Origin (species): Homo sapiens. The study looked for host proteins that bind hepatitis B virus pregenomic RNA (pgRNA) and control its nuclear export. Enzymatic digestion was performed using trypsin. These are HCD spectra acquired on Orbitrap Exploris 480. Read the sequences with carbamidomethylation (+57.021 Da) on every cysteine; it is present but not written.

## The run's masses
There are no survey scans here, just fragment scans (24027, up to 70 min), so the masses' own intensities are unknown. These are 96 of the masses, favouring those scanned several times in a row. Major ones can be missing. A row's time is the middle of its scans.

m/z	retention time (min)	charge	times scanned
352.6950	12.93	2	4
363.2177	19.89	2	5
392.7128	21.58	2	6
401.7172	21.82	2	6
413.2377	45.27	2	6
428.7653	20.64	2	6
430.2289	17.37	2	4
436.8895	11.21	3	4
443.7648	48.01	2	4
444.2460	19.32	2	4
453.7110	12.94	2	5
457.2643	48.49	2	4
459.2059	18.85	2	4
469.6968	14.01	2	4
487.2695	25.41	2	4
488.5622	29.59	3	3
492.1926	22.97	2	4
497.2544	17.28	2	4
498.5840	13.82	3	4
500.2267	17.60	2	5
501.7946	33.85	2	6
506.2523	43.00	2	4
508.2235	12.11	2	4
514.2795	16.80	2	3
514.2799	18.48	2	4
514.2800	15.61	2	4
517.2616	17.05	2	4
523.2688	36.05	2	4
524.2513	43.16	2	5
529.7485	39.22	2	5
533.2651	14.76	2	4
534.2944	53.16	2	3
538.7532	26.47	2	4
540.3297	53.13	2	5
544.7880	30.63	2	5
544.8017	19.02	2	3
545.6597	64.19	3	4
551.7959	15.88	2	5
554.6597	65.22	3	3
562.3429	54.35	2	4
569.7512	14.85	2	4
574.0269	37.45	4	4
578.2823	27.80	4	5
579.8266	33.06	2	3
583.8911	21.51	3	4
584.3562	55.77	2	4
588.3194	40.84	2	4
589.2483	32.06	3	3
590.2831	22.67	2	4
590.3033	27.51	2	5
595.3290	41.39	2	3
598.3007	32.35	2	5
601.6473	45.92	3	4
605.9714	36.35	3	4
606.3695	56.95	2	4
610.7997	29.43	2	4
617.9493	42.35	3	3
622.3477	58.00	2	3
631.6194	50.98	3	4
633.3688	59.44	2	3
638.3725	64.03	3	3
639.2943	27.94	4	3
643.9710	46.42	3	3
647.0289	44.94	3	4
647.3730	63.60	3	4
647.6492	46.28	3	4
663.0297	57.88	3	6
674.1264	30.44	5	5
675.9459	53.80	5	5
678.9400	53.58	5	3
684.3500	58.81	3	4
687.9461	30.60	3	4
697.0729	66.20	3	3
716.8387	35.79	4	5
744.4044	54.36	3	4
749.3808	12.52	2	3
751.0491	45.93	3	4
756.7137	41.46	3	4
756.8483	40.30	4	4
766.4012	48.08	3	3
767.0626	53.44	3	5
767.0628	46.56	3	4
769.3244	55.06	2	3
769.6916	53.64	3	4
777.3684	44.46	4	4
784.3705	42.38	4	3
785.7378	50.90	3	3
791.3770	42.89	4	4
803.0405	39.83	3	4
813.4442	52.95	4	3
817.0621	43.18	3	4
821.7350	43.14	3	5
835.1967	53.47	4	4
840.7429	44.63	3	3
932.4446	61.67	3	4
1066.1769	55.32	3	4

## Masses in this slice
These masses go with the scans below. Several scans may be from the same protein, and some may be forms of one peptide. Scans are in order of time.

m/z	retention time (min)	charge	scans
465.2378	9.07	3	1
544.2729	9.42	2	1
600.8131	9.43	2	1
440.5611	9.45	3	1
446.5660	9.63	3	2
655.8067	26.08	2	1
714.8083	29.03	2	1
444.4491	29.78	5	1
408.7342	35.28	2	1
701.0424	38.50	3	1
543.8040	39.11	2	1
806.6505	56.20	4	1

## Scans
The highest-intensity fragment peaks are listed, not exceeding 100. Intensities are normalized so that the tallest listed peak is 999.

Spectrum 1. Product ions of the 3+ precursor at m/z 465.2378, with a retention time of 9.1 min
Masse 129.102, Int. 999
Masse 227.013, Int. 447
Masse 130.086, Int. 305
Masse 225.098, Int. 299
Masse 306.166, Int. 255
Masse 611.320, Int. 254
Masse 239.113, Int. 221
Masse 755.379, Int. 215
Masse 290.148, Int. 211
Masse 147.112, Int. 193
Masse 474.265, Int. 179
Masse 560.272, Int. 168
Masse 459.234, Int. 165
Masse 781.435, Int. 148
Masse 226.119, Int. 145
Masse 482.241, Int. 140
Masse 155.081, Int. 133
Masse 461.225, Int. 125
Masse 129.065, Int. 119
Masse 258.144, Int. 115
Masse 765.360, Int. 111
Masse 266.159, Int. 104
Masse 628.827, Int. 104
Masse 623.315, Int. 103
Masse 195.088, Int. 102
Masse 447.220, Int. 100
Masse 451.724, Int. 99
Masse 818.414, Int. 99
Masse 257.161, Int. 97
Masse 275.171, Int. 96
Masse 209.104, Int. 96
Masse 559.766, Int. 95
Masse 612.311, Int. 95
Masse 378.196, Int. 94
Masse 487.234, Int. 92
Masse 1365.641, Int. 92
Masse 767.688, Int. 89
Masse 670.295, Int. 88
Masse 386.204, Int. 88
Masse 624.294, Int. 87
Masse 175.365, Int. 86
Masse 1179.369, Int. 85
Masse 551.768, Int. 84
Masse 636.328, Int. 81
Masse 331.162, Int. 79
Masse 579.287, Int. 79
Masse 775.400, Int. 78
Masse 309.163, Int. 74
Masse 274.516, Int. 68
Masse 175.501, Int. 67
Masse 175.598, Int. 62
First choice: HSMKEGIHAQQK
Conf.: 99%
Ions assigned: y1 at 147.11 | y2 at 275.17 | y4 at 474.27 | y5 at 611.32 | y5++ at 306.17 | y7 at 781.44 | y11++ at 628.83 | b2 at 225.10 | b6 at 670.30 | b10++ at 560.27 | b11++ at 624.29 | y1-H2O at 129.10 | y1-NH3 at 130.09 | y2-H2O at 257.16 | y2-NH3 at 258.14 | y3-NH3 at 386.20 | b9-H2O++ at 487.23 | precursor-H2O+++ at 459.23

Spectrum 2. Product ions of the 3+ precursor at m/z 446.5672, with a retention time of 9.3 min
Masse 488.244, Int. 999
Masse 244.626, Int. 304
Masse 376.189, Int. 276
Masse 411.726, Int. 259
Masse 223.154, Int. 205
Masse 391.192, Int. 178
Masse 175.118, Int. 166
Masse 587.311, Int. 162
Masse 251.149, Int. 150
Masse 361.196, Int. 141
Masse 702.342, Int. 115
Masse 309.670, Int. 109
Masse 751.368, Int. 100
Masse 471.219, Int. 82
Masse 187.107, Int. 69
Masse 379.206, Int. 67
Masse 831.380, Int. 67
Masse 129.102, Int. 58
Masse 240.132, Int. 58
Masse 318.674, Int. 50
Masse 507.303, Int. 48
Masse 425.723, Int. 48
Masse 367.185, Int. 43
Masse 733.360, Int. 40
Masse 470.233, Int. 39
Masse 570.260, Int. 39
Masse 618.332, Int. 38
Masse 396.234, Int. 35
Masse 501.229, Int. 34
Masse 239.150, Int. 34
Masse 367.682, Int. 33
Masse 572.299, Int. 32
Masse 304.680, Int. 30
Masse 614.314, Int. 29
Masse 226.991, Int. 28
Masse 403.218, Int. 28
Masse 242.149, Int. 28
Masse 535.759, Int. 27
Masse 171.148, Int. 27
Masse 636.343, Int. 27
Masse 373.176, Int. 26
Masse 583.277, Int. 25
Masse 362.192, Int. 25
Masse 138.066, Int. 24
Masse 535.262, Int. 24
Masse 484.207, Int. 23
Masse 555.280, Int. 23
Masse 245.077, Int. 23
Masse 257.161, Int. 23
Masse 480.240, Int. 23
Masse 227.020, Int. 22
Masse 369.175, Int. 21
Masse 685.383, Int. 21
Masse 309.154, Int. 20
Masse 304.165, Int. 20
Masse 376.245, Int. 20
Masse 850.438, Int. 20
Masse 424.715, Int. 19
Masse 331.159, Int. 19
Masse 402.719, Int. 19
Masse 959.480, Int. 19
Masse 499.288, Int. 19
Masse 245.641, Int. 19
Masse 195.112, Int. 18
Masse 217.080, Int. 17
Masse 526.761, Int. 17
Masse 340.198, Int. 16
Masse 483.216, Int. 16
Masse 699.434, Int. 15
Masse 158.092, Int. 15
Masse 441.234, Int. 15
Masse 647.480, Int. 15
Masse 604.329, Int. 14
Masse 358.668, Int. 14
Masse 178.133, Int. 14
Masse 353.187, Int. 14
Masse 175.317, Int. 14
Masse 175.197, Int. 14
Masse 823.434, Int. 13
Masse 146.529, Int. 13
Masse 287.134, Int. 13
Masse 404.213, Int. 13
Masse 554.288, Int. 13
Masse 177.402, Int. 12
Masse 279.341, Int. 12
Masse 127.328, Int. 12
First choice: HIQKEDVPSER
Conf.: 99%
Ions assigned: y1 at 175.12 | y3 at 391.19 | y4 at 488.24 | y4++ at 244.63 | y5 at 587.31 | y6 at 702.34 | y7 at 831.38 | y8 at 959.48 | y8++ at 480.24 | b2 at 251.15 | b3 at 379.21 | b4 at 507.30 | b5 at 636.34 | b5++ at 318.67 | b6 at 751.37 | b6++ at 376.19 | b7 at 850.44 | b7++ at 425.72 | y1-NH3 at 158.09 | y2-NH3 at 287.13 | y4-H2O at 470.23 | y4-NH3 at 471.22 | y9-H2O++ at 535.26 | y9-NH3++ at 535.76 | b3-H2O at 361.20 | b4-NH3++ at 245.64 | b5-H2O at 618.33 | b5-H2O++ at 309.67 | b6-H2O at 733.36 | b6-H2O++ at 367.19 | a2 at 223.15 | internal SE at 217.08 | internal IQ at 242.15 | internal ED at 245.08 | internal QK at 257.16 | internal IQKE at 499.29 | internal QKED at 501.23

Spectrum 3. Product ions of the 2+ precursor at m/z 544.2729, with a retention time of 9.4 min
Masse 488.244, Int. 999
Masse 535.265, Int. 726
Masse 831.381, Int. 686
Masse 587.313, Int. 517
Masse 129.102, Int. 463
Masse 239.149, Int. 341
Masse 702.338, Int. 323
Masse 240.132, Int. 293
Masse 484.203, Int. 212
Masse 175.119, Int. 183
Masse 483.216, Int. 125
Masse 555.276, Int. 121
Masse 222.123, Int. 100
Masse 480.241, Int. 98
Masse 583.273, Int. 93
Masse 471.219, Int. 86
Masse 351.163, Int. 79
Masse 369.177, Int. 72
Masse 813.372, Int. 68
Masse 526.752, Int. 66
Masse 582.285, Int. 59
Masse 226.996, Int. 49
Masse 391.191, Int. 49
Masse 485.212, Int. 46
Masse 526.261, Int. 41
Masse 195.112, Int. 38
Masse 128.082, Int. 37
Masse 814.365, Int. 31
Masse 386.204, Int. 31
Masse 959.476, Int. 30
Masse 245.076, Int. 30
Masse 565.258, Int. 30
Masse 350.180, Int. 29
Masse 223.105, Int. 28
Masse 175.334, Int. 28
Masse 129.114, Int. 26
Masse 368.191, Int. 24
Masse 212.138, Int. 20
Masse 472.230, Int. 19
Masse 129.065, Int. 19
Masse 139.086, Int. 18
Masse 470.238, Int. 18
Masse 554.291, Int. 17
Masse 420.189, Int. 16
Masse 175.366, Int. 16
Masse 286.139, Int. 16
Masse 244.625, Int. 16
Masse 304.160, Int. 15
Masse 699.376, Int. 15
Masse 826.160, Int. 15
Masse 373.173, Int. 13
Against scan 2, the neutral mass is about 250.15 Da lighter. Shared peaks include that scan's y3, y4, y4++, y5, y6, y7, y8 and y8++. Shifted by that mass: scan 2's b5 to 386.20 (b3 here).
First choice: QKEDVPSER
Conf.: 99%
Ions assigned: y1 at 175.12 | y2 at 304.16 | y3 at 391.19 | y4 at 488.24 | y4++ at 244.63 | y5 at 587.31 | y6 at 702.34 | y7 at 831.38 | y8 at 959.48 | y8++ at 480.24 | b3 at 386.20 | y4-H2O at 470.24 | y4-NH3 at 471.22 | y7-H2O at 813.37 | b2-H2O at 239.15 | b2-NH3 at 240.13 | b3-H2O at 368.19 | b3-NH3 at 369.18 | b4-H2O at 483.22 | b4-NH3 at 484.20 | b5-H2O at 582.29 | b5-NH3 at 583.27 | precursor-H2O++ at 535.27 | internal ED at 245.08 | internal KED at 373.17 | R immonium at 129.11

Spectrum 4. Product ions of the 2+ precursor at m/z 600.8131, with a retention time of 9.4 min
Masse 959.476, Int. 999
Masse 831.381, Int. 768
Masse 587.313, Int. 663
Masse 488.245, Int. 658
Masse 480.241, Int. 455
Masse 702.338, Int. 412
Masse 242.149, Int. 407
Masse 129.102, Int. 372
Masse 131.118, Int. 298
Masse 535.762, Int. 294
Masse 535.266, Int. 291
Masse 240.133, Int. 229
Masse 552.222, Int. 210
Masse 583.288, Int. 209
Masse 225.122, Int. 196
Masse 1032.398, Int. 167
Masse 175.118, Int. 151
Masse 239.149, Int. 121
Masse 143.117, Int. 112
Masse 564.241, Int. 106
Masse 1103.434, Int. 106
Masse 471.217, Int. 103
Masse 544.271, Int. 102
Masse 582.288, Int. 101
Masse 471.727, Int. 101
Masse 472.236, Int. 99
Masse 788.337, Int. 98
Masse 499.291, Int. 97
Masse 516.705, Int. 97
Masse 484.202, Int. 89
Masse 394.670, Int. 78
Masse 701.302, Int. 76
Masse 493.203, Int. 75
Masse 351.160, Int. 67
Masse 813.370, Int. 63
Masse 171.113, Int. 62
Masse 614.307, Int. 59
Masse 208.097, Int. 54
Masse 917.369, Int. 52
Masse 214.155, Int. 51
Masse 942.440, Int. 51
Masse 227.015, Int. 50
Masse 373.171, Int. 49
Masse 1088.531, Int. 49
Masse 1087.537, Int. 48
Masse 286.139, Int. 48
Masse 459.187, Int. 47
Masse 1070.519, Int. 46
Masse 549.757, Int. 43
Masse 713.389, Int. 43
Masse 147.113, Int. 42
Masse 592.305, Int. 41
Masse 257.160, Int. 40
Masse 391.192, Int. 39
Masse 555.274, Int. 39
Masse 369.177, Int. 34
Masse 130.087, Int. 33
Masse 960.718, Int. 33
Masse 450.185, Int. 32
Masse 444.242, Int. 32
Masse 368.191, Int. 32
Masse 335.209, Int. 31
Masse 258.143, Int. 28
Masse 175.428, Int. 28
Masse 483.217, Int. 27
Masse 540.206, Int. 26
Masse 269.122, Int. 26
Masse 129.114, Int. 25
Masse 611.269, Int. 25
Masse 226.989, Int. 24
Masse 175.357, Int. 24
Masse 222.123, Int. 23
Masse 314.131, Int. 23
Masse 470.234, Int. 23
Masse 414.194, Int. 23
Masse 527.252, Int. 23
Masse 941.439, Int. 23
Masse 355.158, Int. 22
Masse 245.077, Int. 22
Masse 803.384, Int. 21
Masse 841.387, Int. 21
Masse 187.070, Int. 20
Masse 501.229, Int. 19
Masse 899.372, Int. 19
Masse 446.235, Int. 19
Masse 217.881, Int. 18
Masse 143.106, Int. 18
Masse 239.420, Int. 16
Relative to scan 3, this peptide measures about 113.08 Da heavier. Recurring here: that scan's y1, y3, y4, y5, y6, y7, y8 and y8++.
First choice: IQKEDVPSER
Conf.: 99%
Ions assigned: y1 at 175.12 | y3 at 391.19 | y4 at 488.25 | y5 at 587.31 | y6 at 702.34 | y7 at 831.38 | y8 at 959.48 | y8++ at 480.24 | y9 at 1087.54 | y9++ at 544.27 | b2 at 242.15 | b5 at 614.31 | y4-H2O at 470.23 | y4-NH3 at 471.22 | y7-H2O at 813.37 | y8-NH3++ at 471.73 | y9-H2O++ at 535.27 | y9-NH3++ at 535.76 | b2-NH3 at 225.12 | a2 at 214.16 | precursor-NH3++ at 592.31 | internal KE-H2O at 240.13 | internal ED at 245.08 | internal QK at 257.16 | internal KE at 258.14 | internal PSE at 314.13 | internal KED-H2O at 355.16 | internal KED at 373.17 | internal KEDV at 472.24 | internal QKED at 501.23 | R immonium at 129.11 | y9 isotope at 1088.53

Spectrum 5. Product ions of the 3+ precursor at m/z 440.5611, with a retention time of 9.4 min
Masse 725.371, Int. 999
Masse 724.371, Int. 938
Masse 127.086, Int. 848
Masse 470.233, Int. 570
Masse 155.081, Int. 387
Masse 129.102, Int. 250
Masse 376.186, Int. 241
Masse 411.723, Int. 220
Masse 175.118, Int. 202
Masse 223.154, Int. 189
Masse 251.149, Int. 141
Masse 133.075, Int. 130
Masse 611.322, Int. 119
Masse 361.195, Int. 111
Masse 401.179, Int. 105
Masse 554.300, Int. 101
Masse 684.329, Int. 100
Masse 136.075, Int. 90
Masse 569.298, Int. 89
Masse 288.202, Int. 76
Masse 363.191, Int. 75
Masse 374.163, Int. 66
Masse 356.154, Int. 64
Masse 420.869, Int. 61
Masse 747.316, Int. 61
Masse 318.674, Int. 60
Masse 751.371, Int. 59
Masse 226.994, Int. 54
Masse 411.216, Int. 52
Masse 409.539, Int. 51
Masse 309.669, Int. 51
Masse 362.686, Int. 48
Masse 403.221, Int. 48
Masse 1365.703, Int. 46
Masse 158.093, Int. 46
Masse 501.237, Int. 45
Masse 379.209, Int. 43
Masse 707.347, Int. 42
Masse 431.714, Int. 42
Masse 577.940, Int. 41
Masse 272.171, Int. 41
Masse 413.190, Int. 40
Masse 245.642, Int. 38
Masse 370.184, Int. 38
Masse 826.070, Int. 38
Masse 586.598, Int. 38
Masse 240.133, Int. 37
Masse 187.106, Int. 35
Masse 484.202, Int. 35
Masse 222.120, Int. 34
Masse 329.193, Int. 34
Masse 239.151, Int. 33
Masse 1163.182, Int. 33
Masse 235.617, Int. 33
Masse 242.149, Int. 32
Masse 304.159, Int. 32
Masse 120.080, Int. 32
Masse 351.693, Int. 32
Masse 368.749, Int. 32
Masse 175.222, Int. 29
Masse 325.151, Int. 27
Against scan 2, this peptide measures about 18.02 Da lighter. Recurring here: scan 2's b2, b3, b5++, b6, b6++ and y1. Moved by the same mass, divided by the ion's charge: scan 2's y4 to 470.23, y4++ to 235.62, y5 to 569.30, y6 to 684.33.
First choice: HIQKEDVPS[Dehydrated]ER
Conf.: 85%
Next best: HIQKEDVPSE[Dehydrated]R (confidence 5%)
The doubt is over which residue is modified.
Ions assigned for the leading candidate: y1 at 175.12 | y2 at 304.16 | y4 at 470.23 | y4++ at 235.62 | y5 at 569.30 | y6 at 684.33 | b2 at 251.15 | b3 at 379.21 | b5++ at 318.67 | b6 at 751.37 | b6++ at 376.19 | y1-NH3 at 158.09 | y3-NH3 at 356.15 | b3-H2O at 361.20 | b4-NH3++ at 245.64 | b5-H2O++ at 309.67 | a2 at 223.15

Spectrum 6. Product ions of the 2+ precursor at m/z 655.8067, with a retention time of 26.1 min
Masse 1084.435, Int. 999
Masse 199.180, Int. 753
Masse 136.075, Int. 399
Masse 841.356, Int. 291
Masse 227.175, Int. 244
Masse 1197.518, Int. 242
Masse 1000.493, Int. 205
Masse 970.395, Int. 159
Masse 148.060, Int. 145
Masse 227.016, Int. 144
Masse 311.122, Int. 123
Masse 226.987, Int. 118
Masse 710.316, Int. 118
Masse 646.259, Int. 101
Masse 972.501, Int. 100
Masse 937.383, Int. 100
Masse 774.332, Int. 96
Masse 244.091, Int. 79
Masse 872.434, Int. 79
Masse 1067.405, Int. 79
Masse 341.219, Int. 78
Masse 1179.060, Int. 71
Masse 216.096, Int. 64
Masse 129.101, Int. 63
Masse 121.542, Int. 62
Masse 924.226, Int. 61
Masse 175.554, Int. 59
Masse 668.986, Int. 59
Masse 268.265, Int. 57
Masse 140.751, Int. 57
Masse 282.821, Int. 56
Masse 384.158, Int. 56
First choice: ILNEMRDQYE
Conf.: 99%
Ions assigned: y1 at 148.06 | y2 at 311.12 | y5 at 710.32 | y6 at 841.36 | y7 at 970.40 | y8 at 1084.44 | y9 at 1197.52 | b2 at 227.18 | b3 at 341.22 | b7 at 872.43 | b8 at 1000.49 | y8-NH3 at 1067.41 | a2 at 199.18 | a8 at 972.50 | internal NE-CO at 216.10 | internal NE at 244.09 | Y immonium at 136.08

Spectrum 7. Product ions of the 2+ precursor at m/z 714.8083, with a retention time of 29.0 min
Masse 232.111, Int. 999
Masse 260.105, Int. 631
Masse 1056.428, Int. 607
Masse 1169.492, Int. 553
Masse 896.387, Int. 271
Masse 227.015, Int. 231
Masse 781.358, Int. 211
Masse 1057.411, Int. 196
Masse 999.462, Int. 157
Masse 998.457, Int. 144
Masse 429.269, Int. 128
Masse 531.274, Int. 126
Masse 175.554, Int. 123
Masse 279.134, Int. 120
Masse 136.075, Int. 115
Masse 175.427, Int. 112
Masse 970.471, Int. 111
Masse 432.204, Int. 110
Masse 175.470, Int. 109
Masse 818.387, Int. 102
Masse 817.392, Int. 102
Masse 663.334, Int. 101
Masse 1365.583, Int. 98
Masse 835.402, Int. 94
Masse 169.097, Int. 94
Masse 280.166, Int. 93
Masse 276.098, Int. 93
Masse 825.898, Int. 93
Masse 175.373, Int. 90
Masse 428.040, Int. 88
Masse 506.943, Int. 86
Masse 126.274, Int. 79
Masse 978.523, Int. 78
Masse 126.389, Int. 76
First choice: CVICDSYVRPC
Conf.: 99%
Ions assigned: y2 at 276.10 | y3 at 432.20 | y4 at 531.27 | y6 at 781.36 | y7 at 896.39 | y8 at 1056.43 | y9 at 1169.49 | b2 at 260.11 | a2 at 232.11 | Y immonium at 136.08

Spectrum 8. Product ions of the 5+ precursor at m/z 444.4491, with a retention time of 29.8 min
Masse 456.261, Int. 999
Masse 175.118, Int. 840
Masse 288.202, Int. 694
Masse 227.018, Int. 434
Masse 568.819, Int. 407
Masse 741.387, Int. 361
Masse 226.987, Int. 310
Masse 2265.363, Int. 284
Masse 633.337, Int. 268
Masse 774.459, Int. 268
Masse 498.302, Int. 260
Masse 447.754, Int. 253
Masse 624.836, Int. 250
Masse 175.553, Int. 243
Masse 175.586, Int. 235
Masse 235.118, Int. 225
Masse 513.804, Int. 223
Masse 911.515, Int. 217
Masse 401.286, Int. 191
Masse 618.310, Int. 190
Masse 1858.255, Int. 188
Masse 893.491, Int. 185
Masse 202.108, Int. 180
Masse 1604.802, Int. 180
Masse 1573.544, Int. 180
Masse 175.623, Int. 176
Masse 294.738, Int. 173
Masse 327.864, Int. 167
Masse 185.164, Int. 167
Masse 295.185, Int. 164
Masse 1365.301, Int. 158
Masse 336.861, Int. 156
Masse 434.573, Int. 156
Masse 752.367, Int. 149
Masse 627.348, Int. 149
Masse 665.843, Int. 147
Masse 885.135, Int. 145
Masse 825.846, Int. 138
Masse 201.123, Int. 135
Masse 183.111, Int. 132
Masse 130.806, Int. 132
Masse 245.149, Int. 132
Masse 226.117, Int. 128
First choice: HPIKHQGLPQEVLNEN[Ammonia-loss]LLR
Conf.: 75%
Next best: none of these (confidence 25%)
Ions assigned: y1 at 175.12 | y2 at 288.20 | y3 at 401.29 | y4 at 498.30 | y5 at 627.35 | y6 at 741.39 | b2 at 235.12 | b8 at 911.52 | b8++ at 456.26 | b9+++ at 336.86 | b10++ at 568.82 | b11++ at 633.34 | b8-NH3++ at 447.75 | internal PQ at 226.12

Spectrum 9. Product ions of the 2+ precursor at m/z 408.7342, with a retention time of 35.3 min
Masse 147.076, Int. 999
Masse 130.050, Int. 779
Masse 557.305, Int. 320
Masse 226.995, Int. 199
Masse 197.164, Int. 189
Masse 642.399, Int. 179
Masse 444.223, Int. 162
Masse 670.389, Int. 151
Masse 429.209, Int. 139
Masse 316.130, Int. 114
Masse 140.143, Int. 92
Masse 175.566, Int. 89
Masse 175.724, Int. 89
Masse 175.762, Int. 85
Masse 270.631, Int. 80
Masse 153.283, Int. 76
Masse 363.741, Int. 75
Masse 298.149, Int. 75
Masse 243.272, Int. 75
First choice: ERASLIQ
Conf.: 45%
Next best: ERASLLQ (confidence 45%)
I/L variants: identical fragment masses.
Ions assigned for the leading candidate: y1 at 147.08 | b4 at 444.22 | b5 at 557.31 | b6 at 670.39 | y1-NH3 at 130.05

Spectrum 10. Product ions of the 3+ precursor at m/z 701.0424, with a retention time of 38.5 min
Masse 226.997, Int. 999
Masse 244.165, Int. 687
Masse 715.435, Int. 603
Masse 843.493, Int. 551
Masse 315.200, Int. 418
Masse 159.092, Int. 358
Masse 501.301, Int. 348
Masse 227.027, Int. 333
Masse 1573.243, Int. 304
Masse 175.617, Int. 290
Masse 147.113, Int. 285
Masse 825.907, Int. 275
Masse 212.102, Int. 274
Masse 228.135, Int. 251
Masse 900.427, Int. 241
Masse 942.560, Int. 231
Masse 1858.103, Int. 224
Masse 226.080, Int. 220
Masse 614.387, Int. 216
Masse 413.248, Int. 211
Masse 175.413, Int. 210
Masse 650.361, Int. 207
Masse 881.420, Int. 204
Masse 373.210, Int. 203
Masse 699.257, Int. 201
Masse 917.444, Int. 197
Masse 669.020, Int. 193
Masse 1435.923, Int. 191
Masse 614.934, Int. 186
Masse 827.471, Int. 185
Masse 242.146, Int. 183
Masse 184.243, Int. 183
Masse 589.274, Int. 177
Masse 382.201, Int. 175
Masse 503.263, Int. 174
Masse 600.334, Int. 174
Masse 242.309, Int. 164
First choice: GTAGLSQNSTLEVQTLSVAPK
Conf.: 90%
Ions assigned: y1 at 147.11 | y2 at 244.17 | y3 at 315.20 | y5 at 501.30 | y6 at 614.39 | y7 at 715.44 | y8 at 843.49 | y9 at 942.56 | y8-H2O++ at 413.25 | b3-H2O at 212.10 | internal VQ at 228.14

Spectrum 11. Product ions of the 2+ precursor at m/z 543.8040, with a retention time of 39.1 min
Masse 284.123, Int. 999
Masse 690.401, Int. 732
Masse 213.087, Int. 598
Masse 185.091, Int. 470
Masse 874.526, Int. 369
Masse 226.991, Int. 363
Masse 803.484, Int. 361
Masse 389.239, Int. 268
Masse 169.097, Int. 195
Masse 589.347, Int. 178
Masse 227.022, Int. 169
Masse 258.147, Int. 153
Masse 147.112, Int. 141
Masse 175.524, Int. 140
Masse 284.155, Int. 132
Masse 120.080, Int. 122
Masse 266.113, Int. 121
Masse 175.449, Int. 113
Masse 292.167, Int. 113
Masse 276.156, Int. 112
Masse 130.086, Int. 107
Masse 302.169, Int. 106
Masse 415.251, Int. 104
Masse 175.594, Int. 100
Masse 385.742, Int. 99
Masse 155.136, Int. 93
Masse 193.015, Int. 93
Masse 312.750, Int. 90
First choice: DPAITSILEK
Conf.: 99%
Ions assigned: y1 at 147.11 | y2 at 276.16 | y3 at 389.24 | y5 at 589.35 | y6 at 690.40 | y7 at 803.48 | y8 at 874.53 | b2 at 213.09 | b3 at 284.12 | y1-NH3 at 130.09 | y2-H2O at 258.15 | b3-H2O at 266.11 | a2 at 185.09 | internal PA at 169.10 | internal ITS at 302.17 | internal ITSI at 415.25

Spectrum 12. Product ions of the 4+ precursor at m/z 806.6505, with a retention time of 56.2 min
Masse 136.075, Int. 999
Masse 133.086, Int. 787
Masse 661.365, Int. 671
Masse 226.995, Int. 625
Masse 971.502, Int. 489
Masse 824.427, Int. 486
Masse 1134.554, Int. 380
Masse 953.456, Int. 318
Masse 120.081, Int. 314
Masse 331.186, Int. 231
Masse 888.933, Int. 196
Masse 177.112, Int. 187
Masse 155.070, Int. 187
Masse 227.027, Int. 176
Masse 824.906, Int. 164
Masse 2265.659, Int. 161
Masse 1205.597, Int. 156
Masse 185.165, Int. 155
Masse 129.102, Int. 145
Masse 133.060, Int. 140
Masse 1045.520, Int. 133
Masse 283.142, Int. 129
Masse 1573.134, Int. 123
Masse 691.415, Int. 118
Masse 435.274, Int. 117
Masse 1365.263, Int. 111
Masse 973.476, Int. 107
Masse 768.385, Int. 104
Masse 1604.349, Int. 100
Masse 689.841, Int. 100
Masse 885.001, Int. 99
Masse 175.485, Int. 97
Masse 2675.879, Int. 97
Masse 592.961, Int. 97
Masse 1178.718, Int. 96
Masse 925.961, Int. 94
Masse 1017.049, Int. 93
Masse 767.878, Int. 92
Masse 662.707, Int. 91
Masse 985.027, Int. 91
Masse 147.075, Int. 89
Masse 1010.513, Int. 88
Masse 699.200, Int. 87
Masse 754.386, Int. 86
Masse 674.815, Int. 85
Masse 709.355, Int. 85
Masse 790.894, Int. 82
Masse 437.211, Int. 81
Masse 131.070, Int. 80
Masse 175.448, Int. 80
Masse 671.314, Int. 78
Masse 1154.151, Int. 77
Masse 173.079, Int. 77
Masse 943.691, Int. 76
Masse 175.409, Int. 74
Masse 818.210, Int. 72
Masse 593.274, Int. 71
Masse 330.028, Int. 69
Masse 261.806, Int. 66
First choice: EGIHAQQKEPM[Oxidation]IGVNQELAYFYPELFR
Conf.: 90%
Ions assigned: y3 at 435.27 | y5 at 661.37 | y5++ at 331.19 | y6 at 824.43 | y7 at 971.50 | y8 at 1134.55 | y9 at 1205.60 | b4 at 437.21 | b12++ at 689.84 | b14++ at 767.88 | b15++ at 824.91 | b16++ at 888.93 | b16+++ at 592.96 | b17++ at 953.46 | b19++ at 1045.52 | b13-H2O++ at 709.36 | F immonium at 120.08 | Y immonium at 136.08 | b14++ isotope at 768.39

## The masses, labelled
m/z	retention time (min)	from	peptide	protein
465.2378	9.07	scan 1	HSMKEGIHAQQK	CSN1S1 of Bos taurus, a contaminant
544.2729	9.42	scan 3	QKEDVPSER	CSN1S1 of Bos taurus, a contaminant
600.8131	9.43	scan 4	IQKEDVPSER	CSN1S1 of Bos taurus, a contaminant
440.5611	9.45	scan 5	HIQKEDVPS[Dehydrated]ER (site uncertain)	CSN1S1 of Bos taurus, a contaminant
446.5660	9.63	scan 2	HIQKEDVPSER	CSN1S1 of Bos taurus, a contaminant
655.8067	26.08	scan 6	ILNEMRDQYE	KRT14 (or a close relative), a contaminant
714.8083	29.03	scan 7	CVICDSYVRPC	PHF5A
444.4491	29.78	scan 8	HPIKHQGLPQEVLNEN[Ammonia-loss]LLR (uncertain)	CSN1S1 of Bos taurus, a contaminant, if the peptide is right
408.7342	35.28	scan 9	ERASLIQ (I or L uncertain)	SFN (or a close relative)
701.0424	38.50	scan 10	GTAGLSQNSTLEVQTLSVAPK	GSDMA
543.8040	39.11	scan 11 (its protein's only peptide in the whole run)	DPAITSILEK	CPA4 (rests on one peptide)
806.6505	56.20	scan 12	EGIHAQQKEPM[Oxidation]IGVNQELAYFYPELFR	CSN1S1 of Bos taurus, a contaminant

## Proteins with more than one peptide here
- Scans 1, 2, 3, 4, 5 and 12: 5 peptides of Alpha-S1-casein (CSN1S1, P02662, Bos taurus), a common contaminant. These scans cover residues 95-105 and 136-166 of its 214 residues. Scan 8 may belong here too.